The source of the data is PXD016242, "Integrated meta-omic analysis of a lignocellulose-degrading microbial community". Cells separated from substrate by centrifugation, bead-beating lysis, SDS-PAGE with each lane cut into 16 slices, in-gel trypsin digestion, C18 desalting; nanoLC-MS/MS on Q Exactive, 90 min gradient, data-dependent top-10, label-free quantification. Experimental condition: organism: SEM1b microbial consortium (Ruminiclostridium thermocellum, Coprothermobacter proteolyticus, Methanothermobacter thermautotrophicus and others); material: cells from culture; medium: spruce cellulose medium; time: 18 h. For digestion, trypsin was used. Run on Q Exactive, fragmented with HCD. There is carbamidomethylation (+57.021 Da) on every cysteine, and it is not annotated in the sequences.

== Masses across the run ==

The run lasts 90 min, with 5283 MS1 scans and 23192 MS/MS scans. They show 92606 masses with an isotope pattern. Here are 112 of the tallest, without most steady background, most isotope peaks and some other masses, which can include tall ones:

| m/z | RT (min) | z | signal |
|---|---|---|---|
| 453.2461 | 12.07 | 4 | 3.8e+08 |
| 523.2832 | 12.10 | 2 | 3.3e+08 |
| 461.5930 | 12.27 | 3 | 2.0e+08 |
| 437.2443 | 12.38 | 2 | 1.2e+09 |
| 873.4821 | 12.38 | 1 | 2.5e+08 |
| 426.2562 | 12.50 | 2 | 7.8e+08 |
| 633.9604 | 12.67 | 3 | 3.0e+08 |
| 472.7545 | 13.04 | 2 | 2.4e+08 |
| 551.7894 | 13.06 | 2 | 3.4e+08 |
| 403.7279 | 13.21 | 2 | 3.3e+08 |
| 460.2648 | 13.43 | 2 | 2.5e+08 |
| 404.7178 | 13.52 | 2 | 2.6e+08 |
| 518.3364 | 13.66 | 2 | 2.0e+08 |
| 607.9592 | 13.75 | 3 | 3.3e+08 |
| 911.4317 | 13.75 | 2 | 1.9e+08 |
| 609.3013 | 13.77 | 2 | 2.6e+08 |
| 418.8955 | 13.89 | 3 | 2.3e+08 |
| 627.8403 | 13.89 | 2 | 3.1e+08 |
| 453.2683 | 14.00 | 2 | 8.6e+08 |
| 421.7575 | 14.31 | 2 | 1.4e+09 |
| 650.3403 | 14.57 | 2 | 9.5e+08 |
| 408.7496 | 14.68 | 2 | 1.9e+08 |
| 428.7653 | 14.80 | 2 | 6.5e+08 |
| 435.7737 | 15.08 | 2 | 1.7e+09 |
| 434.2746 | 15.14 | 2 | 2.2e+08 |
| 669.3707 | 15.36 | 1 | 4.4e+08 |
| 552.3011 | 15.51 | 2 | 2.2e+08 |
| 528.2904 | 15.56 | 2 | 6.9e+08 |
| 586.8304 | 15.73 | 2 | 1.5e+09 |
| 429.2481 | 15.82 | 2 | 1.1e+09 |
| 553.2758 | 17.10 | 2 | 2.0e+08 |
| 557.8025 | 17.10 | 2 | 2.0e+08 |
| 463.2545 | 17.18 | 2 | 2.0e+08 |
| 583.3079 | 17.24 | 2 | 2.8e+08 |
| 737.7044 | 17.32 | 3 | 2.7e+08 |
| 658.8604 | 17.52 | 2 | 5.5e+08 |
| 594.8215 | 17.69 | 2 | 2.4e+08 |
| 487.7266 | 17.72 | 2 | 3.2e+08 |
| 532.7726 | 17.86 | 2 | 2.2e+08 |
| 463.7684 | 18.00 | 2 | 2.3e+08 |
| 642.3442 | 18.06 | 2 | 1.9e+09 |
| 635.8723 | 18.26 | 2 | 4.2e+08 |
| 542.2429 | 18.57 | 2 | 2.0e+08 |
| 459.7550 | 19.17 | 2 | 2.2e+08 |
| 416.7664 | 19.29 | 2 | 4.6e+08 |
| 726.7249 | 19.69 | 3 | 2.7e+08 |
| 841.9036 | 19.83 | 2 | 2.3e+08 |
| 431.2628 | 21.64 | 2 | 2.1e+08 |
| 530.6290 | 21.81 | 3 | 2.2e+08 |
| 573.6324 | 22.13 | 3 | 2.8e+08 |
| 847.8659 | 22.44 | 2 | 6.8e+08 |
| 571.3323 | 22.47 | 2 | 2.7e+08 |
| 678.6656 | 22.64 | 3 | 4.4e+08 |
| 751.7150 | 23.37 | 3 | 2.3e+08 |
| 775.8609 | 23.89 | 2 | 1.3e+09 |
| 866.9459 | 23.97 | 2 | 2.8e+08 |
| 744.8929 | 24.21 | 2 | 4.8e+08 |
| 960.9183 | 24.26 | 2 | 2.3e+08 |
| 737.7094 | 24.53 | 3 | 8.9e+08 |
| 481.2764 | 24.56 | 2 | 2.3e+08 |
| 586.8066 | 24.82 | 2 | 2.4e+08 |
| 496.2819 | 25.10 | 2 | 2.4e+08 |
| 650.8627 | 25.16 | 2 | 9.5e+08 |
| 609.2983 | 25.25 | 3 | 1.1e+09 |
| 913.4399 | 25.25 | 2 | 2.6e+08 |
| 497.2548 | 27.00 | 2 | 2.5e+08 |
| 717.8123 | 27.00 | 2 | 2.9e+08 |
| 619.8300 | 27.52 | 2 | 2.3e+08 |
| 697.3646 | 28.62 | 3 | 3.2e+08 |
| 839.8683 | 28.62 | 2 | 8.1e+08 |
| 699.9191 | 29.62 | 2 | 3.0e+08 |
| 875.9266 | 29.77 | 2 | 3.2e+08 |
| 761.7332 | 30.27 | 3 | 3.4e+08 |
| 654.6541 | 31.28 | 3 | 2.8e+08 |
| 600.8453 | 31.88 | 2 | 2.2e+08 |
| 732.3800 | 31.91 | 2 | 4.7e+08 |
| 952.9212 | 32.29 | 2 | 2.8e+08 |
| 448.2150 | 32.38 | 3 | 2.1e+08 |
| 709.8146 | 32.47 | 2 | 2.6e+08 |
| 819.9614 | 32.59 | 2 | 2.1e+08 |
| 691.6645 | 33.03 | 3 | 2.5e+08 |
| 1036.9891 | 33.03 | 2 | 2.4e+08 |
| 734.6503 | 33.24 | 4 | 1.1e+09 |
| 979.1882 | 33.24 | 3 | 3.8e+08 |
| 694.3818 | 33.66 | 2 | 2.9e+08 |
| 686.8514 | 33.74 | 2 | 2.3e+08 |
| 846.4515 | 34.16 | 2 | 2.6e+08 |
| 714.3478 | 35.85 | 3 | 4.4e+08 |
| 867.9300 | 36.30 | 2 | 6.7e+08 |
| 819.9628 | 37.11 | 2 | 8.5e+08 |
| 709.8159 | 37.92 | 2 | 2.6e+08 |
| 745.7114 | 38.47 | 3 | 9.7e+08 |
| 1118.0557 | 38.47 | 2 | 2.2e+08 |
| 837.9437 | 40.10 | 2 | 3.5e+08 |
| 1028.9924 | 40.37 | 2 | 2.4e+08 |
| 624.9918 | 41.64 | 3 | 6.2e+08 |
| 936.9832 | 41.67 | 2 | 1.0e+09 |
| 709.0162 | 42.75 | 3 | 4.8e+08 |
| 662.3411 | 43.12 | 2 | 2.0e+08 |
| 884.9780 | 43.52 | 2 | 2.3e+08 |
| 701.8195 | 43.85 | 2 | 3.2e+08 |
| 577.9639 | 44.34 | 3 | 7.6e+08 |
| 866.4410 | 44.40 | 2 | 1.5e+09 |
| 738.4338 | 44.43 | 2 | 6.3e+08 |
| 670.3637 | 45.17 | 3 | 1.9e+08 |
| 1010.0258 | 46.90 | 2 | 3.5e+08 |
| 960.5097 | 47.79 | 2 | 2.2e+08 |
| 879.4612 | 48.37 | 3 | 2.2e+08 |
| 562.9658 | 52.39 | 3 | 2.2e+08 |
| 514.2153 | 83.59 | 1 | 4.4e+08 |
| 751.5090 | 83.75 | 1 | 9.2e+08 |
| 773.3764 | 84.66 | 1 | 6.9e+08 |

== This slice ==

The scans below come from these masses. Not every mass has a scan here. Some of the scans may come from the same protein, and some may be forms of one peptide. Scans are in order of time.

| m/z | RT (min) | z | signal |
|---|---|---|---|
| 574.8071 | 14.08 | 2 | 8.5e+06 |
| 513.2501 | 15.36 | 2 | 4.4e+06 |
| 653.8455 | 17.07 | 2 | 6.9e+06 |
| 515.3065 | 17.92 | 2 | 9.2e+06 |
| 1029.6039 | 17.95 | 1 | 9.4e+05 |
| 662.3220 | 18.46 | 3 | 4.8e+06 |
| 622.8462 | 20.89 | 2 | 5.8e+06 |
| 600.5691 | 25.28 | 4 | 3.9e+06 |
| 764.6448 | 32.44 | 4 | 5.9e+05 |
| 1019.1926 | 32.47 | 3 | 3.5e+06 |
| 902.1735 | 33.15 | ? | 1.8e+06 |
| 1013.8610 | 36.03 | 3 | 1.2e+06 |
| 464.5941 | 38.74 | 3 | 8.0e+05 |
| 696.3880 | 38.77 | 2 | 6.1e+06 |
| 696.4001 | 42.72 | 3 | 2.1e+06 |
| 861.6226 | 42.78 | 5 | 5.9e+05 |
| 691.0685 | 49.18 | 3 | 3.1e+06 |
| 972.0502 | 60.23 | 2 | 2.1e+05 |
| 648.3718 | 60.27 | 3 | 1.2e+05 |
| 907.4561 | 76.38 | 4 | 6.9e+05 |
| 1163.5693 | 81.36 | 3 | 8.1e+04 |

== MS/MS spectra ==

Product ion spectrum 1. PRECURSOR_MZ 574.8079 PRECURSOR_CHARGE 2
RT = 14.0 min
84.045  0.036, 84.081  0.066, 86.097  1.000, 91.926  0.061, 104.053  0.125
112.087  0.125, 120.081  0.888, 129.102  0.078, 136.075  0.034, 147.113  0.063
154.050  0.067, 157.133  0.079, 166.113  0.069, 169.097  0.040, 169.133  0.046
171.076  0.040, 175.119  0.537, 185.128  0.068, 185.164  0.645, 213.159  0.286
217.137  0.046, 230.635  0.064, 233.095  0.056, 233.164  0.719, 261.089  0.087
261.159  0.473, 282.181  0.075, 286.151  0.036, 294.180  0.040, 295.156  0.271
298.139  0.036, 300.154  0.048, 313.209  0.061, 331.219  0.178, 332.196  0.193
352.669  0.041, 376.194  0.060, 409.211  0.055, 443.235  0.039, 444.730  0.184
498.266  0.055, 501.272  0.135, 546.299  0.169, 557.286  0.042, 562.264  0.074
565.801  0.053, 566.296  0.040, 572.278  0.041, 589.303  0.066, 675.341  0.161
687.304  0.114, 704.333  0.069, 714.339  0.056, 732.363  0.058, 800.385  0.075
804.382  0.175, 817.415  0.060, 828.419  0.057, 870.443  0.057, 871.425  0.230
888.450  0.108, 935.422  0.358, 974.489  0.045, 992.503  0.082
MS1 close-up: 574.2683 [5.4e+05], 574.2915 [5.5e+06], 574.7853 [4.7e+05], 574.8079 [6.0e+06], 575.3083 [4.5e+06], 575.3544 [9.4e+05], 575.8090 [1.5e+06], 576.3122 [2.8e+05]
Peak identities: none made
Plausible peptides: unassigned

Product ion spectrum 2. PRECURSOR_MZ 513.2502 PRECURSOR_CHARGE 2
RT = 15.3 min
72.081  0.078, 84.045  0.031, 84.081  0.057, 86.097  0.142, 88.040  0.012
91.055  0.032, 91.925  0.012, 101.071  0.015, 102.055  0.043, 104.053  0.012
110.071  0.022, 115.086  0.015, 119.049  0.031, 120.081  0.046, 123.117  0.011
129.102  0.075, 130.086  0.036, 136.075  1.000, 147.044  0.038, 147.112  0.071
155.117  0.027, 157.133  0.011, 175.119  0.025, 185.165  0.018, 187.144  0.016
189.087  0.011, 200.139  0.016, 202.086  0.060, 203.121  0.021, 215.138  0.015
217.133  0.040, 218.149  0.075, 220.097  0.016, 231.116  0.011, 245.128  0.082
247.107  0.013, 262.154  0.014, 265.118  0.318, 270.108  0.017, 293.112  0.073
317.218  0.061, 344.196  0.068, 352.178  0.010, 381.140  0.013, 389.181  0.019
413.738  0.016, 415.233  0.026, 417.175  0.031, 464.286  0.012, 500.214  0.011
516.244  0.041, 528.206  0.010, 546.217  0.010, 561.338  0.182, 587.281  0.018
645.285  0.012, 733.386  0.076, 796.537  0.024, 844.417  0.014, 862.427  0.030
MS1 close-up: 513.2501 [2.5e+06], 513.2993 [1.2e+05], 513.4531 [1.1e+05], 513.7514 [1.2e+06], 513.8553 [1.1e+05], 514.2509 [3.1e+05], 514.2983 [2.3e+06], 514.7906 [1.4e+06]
Peak identities: 147.11 -> y1 | 218.15 -> y2 | 317.22 -> y3 | 464.29 -> y4 | 561.34 -> y5 | 733.39 -> y7 | 862.43 -> y8 | 293.11 -> b2 | 129.10 -> y1-H2O | 130.09 -> y1-NH3 | 200.14 -> y2-H2O | 844.42 -> y8-H2O | 265.12 -> a2 | 217.13 -> PF-CO internal | 245.13 -> PF internal | 270.11 -> GDP internal | 344.20 -> PFV internal | 415.23 -> PFVA internal | 417.18 -> GDPF internal | 72.08 -> Imm-V | 84.05 -> Imm-E-H2O | 84.08 -> Imm-K-NH3 | 88.04 -> Imm-D | 102.06 -> Imm-E | 120.08 -> Imm-F | 136.08 -> Imm-Y
Plausible peptides:
  YEGDPFVAK - very high
Source protein: Acetamidase/formamidase (COPRO5265_0613, B5Y871, Coprothermobacter proteolyticus)

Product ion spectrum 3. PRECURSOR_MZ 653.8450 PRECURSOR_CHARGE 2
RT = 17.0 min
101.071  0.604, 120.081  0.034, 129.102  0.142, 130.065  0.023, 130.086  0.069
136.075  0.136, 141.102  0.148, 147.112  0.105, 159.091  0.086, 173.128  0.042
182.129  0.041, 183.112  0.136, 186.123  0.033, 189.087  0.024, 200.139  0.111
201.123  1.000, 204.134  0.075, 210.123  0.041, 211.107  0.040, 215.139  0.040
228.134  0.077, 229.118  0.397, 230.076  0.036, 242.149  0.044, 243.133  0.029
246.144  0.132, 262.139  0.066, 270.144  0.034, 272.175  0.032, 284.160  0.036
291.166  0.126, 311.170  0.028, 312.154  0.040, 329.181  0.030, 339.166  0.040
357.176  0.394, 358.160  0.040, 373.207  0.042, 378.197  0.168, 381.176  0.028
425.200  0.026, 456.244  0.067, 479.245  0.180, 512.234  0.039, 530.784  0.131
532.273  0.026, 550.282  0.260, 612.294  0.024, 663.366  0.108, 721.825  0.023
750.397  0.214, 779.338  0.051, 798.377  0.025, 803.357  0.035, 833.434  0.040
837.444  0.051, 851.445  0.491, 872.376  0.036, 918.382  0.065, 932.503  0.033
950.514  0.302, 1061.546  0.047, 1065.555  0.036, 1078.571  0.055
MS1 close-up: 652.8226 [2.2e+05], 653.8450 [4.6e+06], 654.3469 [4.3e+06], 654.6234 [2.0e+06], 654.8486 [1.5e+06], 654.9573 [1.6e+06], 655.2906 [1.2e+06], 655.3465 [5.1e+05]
Peak identities: 147.11 -> y1 | 204.13 -> y2 | 291.17 -> y3 | 378.20 -> y4 | 479.25 -> y5 | 550.28 -> y6 | 663.37 -> y7 | 750.40 -> y8 | 851.45 -> y9 | 950.51 -> y10 | 1078.57 -> y11 | 229.12 -> b2 | 357.18 -> b3 | 456.24 -> b4 | 129.10 -> y1-H2O | 130.09 -> y1-NH3 | 186.12 -> y2-H2O | 532.27 -> y6-H2O | 833.43 -> y9-H2O | 932.50 -> y10-H2O | 1061.55 -> y11-NH3 | 530.78 -> y11-H2O^2 | 211.11 -> b2-H2O | 339.17 -> b3-H2O | 201.12 -> a2 | 329.18 -> a3 | 189.09 -> TS internal | 200.14 -> QV-CO internal | 228.13 -> QV internal | 242.15 -> LQ internal | 373.21 -> TSIA internal | 101.07 -> Imm-Q
Plausible peptides:
  DLQVTSIATSSGK - very high
Source protein: Acetamidase/formamidase (COPRO5265_0613, B5Y871, Coprothermobacter proteolyticus)

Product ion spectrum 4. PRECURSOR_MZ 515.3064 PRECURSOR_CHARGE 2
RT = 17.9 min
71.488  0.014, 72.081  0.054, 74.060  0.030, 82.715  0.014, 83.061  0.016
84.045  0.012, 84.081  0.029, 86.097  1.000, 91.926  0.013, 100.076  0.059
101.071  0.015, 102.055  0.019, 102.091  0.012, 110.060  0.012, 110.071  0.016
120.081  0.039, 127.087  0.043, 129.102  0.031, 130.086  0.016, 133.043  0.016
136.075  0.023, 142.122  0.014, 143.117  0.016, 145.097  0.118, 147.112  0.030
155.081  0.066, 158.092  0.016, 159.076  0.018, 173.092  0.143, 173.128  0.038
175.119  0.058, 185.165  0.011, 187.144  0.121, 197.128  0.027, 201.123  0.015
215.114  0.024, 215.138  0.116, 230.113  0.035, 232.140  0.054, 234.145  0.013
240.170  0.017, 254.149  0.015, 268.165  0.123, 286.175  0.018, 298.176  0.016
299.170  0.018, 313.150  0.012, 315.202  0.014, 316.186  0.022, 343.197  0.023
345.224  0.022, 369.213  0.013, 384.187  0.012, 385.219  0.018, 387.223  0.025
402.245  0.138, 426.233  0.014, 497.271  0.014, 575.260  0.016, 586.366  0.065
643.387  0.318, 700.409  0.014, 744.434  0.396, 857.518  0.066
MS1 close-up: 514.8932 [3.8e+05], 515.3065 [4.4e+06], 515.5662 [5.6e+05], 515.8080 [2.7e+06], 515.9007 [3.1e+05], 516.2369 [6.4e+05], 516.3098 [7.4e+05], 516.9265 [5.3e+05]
Peak identities: 175.12 -> y1 | 232.14 -> y2 | 345.22 -> y3 | 402.25 -> y4 | 586.37 -> y6 | 643.39 -> y7 | 744.43 -> y8 | 857.52 -> y9 | 173.09 -> b2 | 286.18 -> b3 | 387.22 -> b4 | 158.09 -> y1-NH3 | 215.11 -> y2-NH3 | 385.22 -> y4-NH3 | 155.08 -> b2-H2O | 268.17 -> b3-H2O | 369.21 -> b4-H2O | 426.23 -> b5-H2O | 497.27 -> b6-H2O | 145.10 -> a2 | 159.08 -> TG internal | 187.14 -> TI-CO internal | 197.13 -> TI-H2O internal | 215.14 -> TI internal | 230.11 -> TGA internal | 298.18 -> TIT-H2O internal | 299.17 -> GAIG internal | 316.19 -> TIT internal | 343.20 -> ITGA internal | 74.06 -> Imm-T | 86.10 -> Imm-L/I
Plausible peptides:
  ATITGAIGIGR - very high
Source protein: Acetamidase/formamidase (COPRO5265_0613, B5Y871, Coprothermobacter proteolyticus)

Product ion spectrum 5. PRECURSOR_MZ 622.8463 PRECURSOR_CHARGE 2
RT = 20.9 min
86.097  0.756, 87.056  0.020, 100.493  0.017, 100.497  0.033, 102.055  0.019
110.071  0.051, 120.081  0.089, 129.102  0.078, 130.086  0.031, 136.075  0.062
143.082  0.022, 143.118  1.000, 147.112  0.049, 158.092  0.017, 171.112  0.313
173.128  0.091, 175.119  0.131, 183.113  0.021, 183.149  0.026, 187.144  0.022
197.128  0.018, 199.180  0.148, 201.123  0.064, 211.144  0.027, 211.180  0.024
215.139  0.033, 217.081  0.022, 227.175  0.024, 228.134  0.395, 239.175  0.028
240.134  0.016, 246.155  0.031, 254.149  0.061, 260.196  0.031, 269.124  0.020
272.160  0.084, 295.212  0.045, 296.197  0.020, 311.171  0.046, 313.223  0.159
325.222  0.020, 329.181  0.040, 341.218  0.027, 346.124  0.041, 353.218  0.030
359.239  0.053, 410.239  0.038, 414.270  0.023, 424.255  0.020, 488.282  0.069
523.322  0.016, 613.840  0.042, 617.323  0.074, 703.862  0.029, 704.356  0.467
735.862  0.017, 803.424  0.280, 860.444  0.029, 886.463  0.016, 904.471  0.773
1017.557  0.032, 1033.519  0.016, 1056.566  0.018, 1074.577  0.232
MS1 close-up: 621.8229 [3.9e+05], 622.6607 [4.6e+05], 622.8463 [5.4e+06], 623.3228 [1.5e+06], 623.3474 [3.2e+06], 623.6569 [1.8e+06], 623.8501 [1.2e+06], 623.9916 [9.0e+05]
Peak identities: 175.12 -> y1 | 246.16 -> y2 | 359.24 -> y3 | 488.28 -> y4 | 617.32 -> y5 | 704.36 -> y6 | 803.42 -> y7 | 904.47 -> y8 | 1017.56 -> y9 | 1074.58 -> y10 | 171.11 -> b2 | 228.13 -> b3 | 341.22 -> b4 | 158.09 -> y1-NH3 | 1056.57 -> y10-H2O | 424.26 -> b5-H2O | 523.32 -> b6-H2O | 143.12 -> a2 | 313.22 -> a4 | 613.84 -> p-H2O^2 | 173.13 -> TV-CO internal | 183.11 -> TV-H2O internal | 187.14 -> IT-CO internal | 197.13 -> IT-H2O internal | 201.12 -> TV internal | 215.14 -> IT internal | 217.08 -> SE internal | 254.15 -> GIT-H2O internal | 272.16 -> GIT internal | 346.12 -> SEE internal | 86.10 -> Imm-L/I | 102.06 -> Imm-E
Plausible peptides:
  GIGITVSEEIAR - very high
Source protein: Acetamidase/formamidase (COPRO5265_0613, B5Y871, Coprothermobacter proteolyticus)

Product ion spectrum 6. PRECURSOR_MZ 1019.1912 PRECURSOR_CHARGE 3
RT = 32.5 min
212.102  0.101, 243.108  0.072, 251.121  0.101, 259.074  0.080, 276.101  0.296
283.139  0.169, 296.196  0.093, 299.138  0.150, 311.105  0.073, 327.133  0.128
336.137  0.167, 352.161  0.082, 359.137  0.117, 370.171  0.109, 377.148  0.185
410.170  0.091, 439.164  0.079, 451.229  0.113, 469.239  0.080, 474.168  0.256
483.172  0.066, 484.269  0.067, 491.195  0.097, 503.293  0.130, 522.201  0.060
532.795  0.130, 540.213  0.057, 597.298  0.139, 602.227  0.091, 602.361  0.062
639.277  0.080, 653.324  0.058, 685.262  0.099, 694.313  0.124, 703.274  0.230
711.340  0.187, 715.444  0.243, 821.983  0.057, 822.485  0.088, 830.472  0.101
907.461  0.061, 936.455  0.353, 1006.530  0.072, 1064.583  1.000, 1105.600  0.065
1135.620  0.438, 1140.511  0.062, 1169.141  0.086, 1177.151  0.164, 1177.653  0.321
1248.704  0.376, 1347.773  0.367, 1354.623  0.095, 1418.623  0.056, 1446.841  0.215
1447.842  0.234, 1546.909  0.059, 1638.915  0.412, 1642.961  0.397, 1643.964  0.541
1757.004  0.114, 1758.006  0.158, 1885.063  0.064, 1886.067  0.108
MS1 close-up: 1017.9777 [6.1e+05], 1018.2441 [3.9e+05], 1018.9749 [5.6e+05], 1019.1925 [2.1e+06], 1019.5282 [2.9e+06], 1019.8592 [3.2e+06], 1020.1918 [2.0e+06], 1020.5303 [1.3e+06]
Peak identities: 503.29 -> y5 | 602.36 -> y6 | 715.44 -> y7 | 830.47 -> y8 | 484.27 -> y9^2 | 1064.58 -> y10 | 532.80 -> y10^2 | 1135.62 -> y11 | 1248.70 -> y12 | 1347.77 -> y13 | 1446.84 -> y14 | 1642.96 -> y16 | 821.98 -> y16^2 | 1757.00 -> y17 | 1885.06 -> y18 | 1177.15 -> y23^2 | 327.13 -> b2 | 474.17 -> b3 | 602.23 -> b4 | 703.27 -> b5 | 410.17 -> b3-CH4SO | 639.28 -> b5-CH4SO | 685.26 -> b5-H2O | 299.14 -> a2 | 212.10 -> NP internal | 243.11 -> QN internal | 276.10 -> M[Oxidation]Q internal | 283.14 -> PAN internal | 296.20 -> PVV internal | 311.11 -> YM[Oxidation] internal | 359.14 -> M[Oxidation]QT-H2O internal | 370.17 -> PANS internal | 377.15 -> M[Oxidation]QT internal | 439.16 -> YM[Oxidation]Q internal | 469.24 -> PANSV internal | 540.21 -> YM[Oxidation]QT internal | 597.30 -> PANSVQ internal | 822.49 -> y16^2 M+1 | 1177.65 -> y23^2 M+1 | 1447.84 -> y14 M+1 | 1643.96 -> y16 M+1 | 1758.01 -> y17 M+1 | 1886.07 -> y18 M+1
Plausible peptides:
  YYM[Oxidation]QTPANSVQNPVVVLAPHDLVGTVAR - very high
Source protein: Acetamidase/formamidase (COPRO5265_0613, B5Y871, Coprothermobacter proteolyticus)

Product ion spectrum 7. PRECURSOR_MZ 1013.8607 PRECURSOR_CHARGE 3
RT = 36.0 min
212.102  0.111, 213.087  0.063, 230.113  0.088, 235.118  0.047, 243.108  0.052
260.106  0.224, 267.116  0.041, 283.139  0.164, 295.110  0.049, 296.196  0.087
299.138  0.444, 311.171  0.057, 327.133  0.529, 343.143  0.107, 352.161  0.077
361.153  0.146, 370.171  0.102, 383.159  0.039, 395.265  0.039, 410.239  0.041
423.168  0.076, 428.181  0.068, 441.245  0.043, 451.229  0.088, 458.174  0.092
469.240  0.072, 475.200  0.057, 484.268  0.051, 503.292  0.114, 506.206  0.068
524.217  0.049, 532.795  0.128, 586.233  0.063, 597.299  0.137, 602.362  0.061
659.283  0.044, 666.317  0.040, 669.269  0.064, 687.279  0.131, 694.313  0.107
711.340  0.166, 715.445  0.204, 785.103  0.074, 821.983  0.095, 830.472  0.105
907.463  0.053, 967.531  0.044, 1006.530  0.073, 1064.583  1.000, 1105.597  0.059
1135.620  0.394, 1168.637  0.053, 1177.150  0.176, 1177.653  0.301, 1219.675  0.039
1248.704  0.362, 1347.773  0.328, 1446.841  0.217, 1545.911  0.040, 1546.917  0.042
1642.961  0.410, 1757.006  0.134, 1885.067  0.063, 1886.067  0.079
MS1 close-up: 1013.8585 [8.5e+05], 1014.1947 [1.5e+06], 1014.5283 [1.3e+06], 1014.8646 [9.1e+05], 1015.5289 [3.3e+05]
Against scan 6, the neutral mass is about 15.99 Da lighter. Shared peaks include that scan's y12, y13, y14, y16, y16^2, y17, y18 and y23^2. Shifted by that mass: that scan's b3 to 458.17, b4 to 586.23, b5 to 687.28.
Peak identities: 503.29 -> y5 | 602.36 -> y6 | 715.45 -> y7 | 830.47 -> y8 | 967.53 -> y9 | 484.27 -> y9^2 | 1064.58 -> y10 | 532.80 -> y10^2 | 1135.62 -> y11 | 1248.70 -> y12 | 1347.77 -> y13 | 1446.84 -> y14 | 1545.91 -> y15 | 1642.96 -> y16 | 821.98 -> y16^2 | 1757.01 -> y17 | 1885.07 -> y18 | 1177.15 -> y23^2 | 327.13 -> b2 | 458.17 -> b3 | 586.23 -> b4 | 687.28 -> b5 | 1168.64 -> y23-NH3^2 | 669.27 -> b5-H2O | 299.14 -> a2 | 659.28 -> a5 | 212.10 -> NP internal | 230.11 -> QT internal | 235.12 -> PH internal | 243.11 -> QN internal | 260.11 -> MQ internal | 267.12 -> YM-CO internal | 283.14 -> PAN internal | 295.11 -> YM internal | 296.20 -> PVV internal | 311.17 -> NPV internal | 343.14 -> MQT-H2O internal | 361.15 -> MQT internal | 370.17 -> PANS internal | 395.27 -> PVVV internal | 410.24 -> NPVV internal | 423.17 -> YMQ internal | 469.24 -> PANSV internal | 524.22 -> YMQT internal | 597.30 -> PANSVQ internal | 1177.65 -> y23^2 M+1 | 1546.92 -> y15 M+1 | 1886.07 -> y18 M+1
Plausible peptides:
  YYMQTPANSVQNPVVVLAPHDLVGTVAR - very high
Source protein: Acetamidase/formamidase (COPRO5265_0613, B5Y871, Coprothermobacter proteolyticus)

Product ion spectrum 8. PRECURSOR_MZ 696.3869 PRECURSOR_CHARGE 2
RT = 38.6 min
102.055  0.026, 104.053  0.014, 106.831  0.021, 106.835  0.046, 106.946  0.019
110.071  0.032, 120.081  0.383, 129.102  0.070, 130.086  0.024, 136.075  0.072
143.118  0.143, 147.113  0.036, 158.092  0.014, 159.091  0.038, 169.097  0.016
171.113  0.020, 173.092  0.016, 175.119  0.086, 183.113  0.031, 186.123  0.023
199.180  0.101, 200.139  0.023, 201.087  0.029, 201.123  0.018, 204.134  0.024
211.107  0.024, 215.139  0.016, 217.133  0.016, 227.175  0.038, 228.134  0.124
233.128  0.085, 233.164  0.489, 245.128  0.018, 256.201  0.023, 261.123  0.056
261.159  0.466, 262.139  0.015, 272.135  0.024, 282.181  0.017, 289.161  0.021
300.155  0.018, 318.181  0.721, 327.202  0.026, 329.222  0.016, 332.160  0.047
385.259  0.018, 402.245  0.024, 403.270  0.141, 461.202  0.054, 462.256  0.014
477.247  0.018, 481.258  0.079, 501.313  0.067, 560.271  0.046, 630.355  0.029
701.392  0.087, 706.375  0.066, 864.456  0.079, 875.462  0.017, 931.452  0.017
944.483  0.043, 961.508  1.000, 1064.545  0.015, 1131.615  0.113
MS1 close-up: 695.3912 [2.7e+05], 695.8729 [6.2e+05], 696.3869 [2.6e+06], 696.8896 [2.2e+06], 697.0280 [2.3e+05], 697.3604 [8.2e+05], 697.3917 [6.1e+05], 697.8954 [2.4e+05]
Peak identities: 175.12 -> y1 | 289.16 -> y2 | 402.25 -> y3 | 501.31 -> y4 | 630.36 -> y5 | 701.39 -> y6 | 864.46 -> y7 | 961.51 -> y8 | 481.26 -> y8^2 | 1131.62 -> y10 | 261.16 -> b2 | 318.18 -> b3 | 158.09 -> y1-NH3 | 272.14 -> y2-NH3 | 944.48 -> y8-NH3 | 233.16 -> a2 | 143.12 -> LG-CO internal | 171.11 -> LG internal | 173.09 -> AE-CO internal | 200.14 -> LN-CO internal | 201.09 -> AE internal | 228.13 -> LN internal | 233.13 -> PY-CO internal | 261.12 -> PY internal | 300.16 -> AEV internal | 327.20 -> VLN internal | 332.16 -> PYA internal | 461.20 -> PYAE internal | 560.27 -> PYAEV internal | 102.06 -> Imm-E | 120.08 -> Imm-F | 136.08 -> Imm-Y
Plausible peptides:
  FLGIPYAEVLNR - very high
Source protein: Acetamidase/formamidase (COPRO5265_0613, B5Y871, Coprothermobacter proteolyticus)

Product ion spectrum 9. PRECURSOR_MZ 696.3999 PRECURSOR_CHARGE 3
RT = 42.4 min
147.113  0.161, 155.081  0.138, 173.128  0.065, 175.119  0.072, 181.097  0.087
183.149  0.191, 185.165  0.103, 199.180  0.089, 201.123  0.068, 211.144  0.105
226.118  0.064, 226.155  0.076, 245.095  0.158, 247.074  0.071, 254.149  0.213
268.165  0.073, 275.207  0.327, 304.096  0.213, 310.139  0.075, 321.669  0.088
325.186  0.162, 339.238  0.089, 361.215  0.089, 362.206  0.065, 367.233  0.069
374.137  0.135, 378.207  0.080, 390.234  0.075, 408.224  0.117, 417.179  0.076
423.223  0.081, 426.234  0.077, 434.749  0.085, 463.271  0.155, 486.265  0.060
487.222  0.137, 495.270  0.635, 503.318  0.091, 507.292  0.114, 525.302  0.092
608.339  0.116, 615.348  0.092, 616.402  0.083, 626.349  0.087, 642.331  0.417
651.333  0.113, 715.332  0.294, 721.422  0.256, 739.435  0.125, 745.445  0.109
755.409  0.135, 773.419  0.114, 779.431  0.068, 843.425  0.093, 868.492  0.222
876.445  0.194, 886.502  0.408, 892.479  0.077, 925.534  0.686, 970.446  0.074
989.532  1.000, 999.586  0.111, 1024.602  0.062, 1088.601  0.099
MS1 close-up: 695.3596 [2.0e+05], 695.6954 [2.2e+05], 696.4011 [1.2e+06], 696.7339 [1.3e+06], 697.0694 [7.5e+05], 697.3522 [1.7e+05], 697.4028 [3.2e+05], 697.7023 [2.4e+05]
Peak identities: 147.11 -> y1 | 275.21 -> y2 | 390.23 -> y3 | 503.32 -> y4 | 616.40 -> y5 | 745.45 -> y6 | 892.48 -> y7 | 989.53 -> y8 | 495.27 -> y8^2 | 1088.60 -> y9 | 626.35 -> y17^3 | 211.14 -> b2 | 268.17 -> b3 | 367.23 -> b4 | 739.44 -> b8 | 886.50 -> b9 | 999.59 -> b10 | 925.53 -> y8-CH4SO | 463.27 -> y8-CH4SO^2 | 486.27 -> y8-H2O^2 | 1024.60 -> y9-CH4SO | 721.42 -> b8-H2O | 868.49 -> b9-H2O | 183.15 -> a2 | 339.24 -> a4 | 155.08 -> PG internal | 173.13 -> TV-CO internal | 201.12 -> TV internal | 245.10 -> PM[Oxidation] internal | 254.15 -> PGV internal | 325.19 -> PGVA internal | 362.21 -> TFL internal | 374.14 -> PM[Oxidation]E internal | 426.23 -> PGVAT internal | 487.22 -> PM[Oxidation]EL internal | 525.30 -> PGVATV internal | 715.33 -> PM[Oxidation]ELLD internal
Plausible peptides:
  LPGVATVTFLVPM[Oxidation]ELLDKK - very high
Source protein: Acetamidase/formamidase (COPRO5265_0613, B5Y871, Coprothermobacter proteolyticus)

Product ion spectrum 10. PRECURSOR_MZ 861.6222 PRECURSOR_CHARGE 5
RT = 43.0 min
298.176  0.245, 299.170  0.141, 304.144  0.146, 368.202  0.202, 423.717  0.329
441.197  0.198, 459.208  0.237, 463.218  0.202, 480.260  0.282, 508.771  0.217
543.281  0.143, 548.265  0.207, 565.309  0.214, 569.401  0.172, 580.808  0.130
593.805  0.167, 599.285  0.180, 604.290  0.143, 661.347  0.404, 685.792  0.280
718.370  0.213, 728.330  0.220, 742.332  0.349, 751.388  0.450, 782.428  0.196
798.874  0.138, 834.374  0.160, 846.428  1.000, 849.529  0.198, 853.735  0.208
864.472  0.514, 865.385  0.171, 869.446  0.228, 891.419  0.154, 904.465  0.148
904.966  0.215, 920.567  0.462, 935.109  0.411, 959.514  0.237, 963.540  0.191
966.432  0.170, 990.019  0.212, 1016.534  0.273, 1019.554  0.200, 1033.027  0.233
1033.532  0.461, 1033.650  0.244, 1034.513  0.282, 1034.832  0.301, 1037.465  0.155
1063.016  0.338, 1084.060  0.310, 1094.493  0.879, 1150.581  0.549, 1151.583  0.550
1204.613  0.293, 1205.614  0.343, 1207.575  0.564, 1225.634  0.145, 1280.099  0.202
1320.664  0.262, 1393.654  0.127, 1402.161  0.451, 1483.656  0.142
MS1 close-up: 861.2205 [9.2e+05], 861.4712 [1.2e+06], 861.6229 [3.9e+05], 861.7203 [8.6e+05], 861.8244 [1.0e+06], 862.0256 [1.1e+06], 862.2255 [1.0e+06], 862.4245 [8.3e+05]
Peak identities: 599.29 -> y5 | 728.33 -> y6 | 865.39 -> y7 | 966.43 -> y8 | 1037.47 -> y9 | 1094.49 -> y10 | 1207.58 -> y11 | 604.29 -> y11^2 | 1320.66 -> y12 | 1280.10 -> y24^2 | 853.74 -> y24^3 | 1402.16 -> y26^2 | 935.11 -> y26^3 | 304.14 -> b2 | 548.27 -> b4 | 661.35 -> b5 | 718.37 -> b6 | 846.43 -> b7 | 423.72 -> b7^2 | 959.51 -> b8 | 480.26 -> b8^2 | 1016.53 -> b9 | 508.77 -> b9^2 | 1204.61 -> b11 | 751.39 -> b14^2 | 1393.65 -> y26-NH3^2 | 782.43 -> b7-CH4SO | 543.28 -> b10-H2O^2 | 593.81 -> b11-H2O^2 | 298.18 -> PSI internal | 299.17 -> LGQ internal | 1205.61 -> b11 M+1
Plausible peptides:
  M[Oxidation]RPFLGQLGSTPSIPFPDSHNAGDFGQLLIGATHEYGMTK - high
Source protein: Acetamidase/formamidase (COPRO5265_0613, B5Y871, Coprothermobacter proteolyticus)

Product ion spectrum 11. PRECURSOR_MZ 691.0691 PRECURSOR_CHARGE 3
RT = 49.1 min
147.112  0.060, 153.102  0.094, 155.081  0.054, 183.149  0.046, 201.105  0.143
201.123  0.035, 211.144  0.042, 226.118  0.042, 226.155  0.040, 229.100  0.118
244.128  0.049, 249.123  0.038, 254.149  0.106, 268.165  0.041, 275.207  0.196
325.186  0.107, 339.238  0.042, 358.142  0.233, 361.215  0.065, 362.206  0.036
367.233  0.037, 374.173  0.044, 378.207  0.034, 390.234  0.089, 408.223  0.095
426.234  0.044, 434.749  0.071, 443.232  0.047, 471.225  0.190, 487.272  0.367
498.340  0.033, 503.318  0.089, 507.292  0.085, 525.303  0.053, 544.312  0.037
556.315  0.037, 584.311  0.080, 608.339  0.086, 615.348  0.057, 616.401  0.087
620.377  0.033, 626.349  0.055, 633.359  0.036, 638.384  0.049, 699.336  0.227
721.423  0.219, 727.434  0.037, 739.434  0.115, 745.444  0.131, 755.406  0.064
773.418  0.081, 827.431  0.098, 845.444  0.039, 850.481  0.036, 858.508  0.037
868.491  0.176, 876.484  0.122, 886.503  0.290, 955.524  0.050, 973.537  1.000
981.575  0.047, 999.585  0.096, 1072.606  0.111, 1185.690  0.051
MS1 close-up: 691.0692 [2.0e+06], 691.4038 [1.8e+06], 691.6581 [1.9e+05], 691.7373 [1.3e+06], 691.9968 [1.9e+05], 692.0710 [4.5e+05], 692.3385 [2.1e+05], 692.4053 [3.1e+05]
Compared with scan 9, this peptide measures about 15.99 Da lighter. The peaks in common include that scan's b9, b10, y1, y2, y3, y4, y5 and y6. Shifted by that mass, divided by the ion's charge: that scan's y7 to 876.48, y8 to 973.54, y8^2 to 487.27, y9 to 1072.61.
Peak identities: 147.11 -> y1 | 275.21 -> y2 | 390.23 -> y3 | 503.32 -> y4 | 616.40 -> y5 | 745.44 -> y6 | 876.48 -> y7 | 973.54 -> y8 | 487.27 -> y8^2 | 1072.61 -> y9 | 1185.69 -> y10 | 211.14 -> b2 | 268.17 -> b3 | 367.23 -> b4 | 638.38 -> b7 | 739.43 -> b8 | 886.50 -> b9 | 999.59 -> b10 | 727.43 -> y6-H2O | 955.52 -> y8-H2O | 620.38 -> b7-H2O | 721.42 -> b8-H2O | 868.49 -> b9-H2O | 981.58 -> b10-H2O | 183.15 -> a2 | 339.24 -> a4 | 858.51 -> a9 | 155.08 -> PG internal | 201.11 -> PM-CO internal | 201.12 -> TV internal | 229.10 -> PM internal | 244.13 -> DK internal | 249.12 -> TF internal | 254.15 -> PGV internal | 325.19 -> PGVA internal | 358.14 -> PME internal | 362.21 -> TFL internal | 374.17 -> MEL internal | 426.23 -> PGVAT internal | 471.23 -> PMEL internal | 525.30 -> PGVATV internal | 584.31 -> PMELL internal | 699.34 -> PMELLD internal
Plausible peptides:
  LPGVATVTFLVPMELLDKK - very high
Source protein: Acetamidase/formamidase (COPRO5265_0613, B5Y871, Coprothermobacter proteolyticus)

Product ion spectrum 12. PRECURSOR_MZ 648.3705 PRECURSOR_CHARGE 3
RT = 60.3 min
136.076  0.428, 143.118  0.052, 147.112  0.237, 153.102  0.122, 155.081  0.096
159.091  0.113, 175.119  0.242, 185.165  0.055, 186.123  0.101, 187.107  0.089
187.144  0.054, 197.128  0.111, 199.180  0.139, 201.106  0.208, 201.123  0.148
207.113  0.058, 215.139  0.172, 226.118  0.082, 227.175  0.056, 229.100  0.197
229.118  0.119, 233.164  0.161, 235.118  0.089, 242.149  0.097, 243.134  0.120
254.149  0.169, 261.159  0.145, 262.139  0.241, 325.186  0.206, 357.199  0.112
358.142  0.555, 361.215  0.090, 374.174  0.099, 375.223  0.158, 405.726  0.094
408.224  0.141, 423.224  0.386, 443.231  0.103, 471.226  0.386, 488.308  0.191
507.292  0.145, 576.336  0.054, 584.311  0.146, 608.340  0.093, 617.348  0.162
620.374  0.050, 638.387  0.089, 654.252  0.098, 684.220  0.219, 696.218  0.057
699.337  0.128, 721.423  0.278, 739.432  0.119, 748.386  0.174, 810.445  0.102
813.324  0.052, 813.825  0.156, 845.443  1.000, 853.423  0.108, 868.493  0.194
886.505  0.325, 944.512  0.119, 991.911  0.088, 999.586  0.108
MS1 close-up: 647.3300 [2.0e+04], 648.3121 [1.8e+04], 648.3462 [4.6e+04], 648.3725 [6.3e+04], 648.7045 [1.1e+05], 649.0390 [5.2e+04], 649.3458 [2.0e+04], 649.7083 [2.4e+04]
Against scan 11, this peptide measures about 128.10 Da lighter. Shared peaks include that scan's b7, b8, b9, b10 and y1. Shifted by that mass: scan 11's y3 to 262.14 (y2 here), y4 to 375.22 (y3 here), y5 to 488.31 (y4 here), y6 to 617.35 (y5 here), y7 to 748.39 (y6 here).
Peak identities: 147.11 -> y1 | 262.14 -> y2 | 375.22 -> y3 | 488.31 -> y4 | 617.35 -> y5 | 748.39 -> y6 | 845.44 -> y7 | 423.22 -> y7^2 | 944.51 -> y8 | 638.39 -> b7 | 739.43 -> b8 | 886.51 -> b9 | 999.59 -> b10 | 620.37 -> b7-H2O | 721.42 -> b8-H2O | 868.49 -> b9-H2O | 254.15 -> PGV internal | 325.19 -> PGVA internal | 358.14 -> PME internal | 374.17 -> MEL internal | 471.23 -> PMEL internal | 584.31 -> PMELL internal | 699.34 -> PMELLD internal
Plausible peptides:
  LPGVATVTFLVPMELLDK - very high
Source protein: Acetamidase/formamidase (COPRO5265_0613, B5Y871, Coprothermobacter proteolyticus)

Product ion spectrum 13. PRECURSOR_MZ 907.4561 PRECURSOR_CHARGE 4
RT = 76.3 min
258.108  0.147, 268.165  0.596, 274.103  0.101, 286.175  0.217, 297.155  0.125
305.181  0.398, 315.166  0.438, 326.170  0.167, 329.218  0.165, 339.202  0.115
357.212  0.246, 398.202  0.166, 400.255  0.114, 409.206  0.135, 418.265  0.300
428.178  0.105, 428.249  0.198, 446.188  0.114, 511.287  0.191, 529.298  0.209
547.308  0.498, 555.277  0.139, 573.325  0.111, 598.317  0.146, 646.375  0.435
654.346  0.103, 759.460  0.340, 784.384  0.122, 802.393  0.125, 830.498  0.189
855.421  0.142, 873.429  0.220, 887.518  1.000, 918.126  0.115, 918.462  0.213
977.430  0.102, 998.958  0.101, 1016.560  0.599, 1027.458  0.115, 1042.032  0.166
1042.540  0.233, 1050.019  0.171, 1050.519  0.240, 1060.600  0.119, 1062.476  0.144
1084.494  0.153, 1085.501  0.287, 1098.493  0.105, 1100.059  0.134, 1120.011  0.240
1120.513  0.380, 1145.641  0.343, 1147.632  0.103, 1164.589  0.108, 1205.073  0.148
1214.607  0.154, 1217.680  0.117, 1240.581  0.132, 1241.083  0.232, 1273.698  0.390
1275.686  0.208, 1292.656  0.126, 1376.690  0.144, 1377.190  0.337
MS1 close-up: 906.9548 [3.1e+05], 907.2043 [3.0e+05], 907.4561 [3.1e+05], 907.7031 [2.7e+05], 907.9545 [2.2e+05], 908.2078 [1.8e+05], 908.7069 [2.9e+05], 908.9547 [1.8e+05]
Peak identities: none made
Plausible peptides: unassigned

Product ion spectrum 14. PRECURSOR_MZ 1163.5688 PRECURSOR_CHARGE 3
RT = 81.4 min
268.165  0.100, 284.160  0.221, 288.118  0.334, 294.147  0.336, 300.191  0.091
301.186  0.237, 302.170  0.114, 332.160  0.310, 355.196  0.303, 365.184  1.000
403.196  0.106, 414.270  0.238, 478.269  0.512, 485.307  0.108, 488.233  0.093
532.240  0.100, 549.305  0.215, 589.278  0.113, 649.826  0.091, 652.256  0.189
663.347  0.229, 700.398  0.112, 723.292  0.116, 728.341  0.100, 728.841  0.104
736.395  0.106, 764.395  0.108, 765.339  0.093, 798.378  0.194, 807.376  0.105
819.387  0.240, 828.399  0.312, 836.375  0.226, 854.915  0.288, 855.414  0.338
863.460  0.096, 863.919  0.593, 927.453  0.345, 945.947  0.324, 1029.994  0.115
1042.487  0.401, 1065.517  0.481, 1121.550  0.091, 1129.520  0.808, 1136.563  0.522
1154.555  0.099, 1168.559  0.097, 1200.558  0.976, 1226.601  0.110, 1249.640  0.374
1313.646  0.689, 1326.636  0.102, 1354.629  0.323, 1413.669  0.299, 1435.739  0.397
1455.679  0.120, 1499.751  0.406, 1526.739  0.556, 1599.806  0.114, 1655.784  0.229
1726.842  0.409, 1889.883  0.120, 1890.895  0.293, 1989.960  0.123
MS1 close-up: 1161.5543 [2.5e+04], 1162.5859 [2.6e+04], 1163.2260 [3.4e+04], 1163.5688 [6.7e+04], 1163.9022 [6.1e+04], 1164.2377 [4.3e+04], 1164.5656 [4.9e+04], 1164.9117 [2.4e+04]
Peak identities: none made
Plausible peptides: no reliable match

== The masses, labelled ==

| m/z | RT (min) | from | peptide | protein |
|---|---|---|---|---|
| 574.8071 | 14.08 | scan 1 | unknown | - |
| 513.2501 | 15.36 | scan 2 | YEGDPFVAK | Acetamidase/formamidase (B5Y871) |
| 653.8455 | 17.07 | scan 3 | DLQVTSIATSSGK | Acetamidase/formamidase (B5Y871) |
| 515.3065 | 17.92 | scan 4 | ATITGAIGIGR | Acetamidase/formamidase (B5Y871) |
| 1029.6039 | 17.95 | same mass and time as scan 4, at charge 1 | ATITGAIGIGR | Acetamidase/formamidase (B5Y871) |
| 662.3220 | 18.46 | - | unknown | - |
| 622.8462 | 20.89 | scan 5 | GIGITVSEEIAR | Acetamidase/formamidase (B5Y871) |
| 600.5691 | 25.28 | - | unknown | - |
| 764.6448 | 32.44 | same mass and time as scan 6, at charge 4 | YYM[Oxidation]QTPANSVQNPVVVLAPHDLVGTVAR | Acetamidase/formamidase (B5Y871) |
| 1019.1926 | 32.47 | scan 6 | YYM[Oxidation]QTPANSVQNPVVVLAPHDLVGTVAR | Acetamidase/formamidase (B5Y871) |
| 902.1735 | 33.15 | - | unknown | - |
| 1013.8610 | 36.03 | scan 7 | YYMQTPANSVQNPVVVLAPHDLVGTVAR | Acetamidase/formamidase (B5Y871) |
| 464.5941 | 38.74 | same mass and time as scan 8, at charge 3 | FLGIPYAEVLNR | Acetamidase/formamidase (B5Y871) |
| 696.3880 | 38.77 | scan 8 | FLGIPYAEVLNR | Acetamidase/formamidase (B5Y871) |
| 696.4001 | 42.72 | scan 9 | LPGVATVTFLVPM[Oxidation]ELLDKK | Acetamidase/formamidase (B5Y871) |
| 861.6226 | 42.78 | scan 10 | M[Oxidation]RPFLGQLGSTPSIPFPDSHNAGDFGQLLIGATHEYGMTK | Acetamidase/formamidase (B5Y871) |
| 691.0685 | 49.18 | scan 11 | LPGVATVTFLVPMELLDKK | Acetamidase/formamidase (B5Y871) |
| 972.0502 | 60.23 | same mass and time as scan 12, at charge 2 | LPGVATVTFLVPMELLDK | Acetamidase/formamidase (B5Y871) |
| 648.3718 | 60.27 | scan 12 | LPGVATVTFLVPMELLDK | Acetamidase/formamidase (B5Y871) |
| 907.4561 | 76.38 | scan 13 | unknown | - |
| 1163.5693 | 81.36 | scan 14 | unknown | - |

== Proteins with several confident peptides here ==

- Scans 2, 3, 4, 5, 6, 7, 8, 9, 10, 11 and 12: 9 peptides of Acetamidase/formamidase (COPRO5265_0613, B5Y871, Coprothermobacter proteolyticus). These scans cover residues 80-92, 100-108, 157-168, 176-243 and 382-423 of its 435 residues.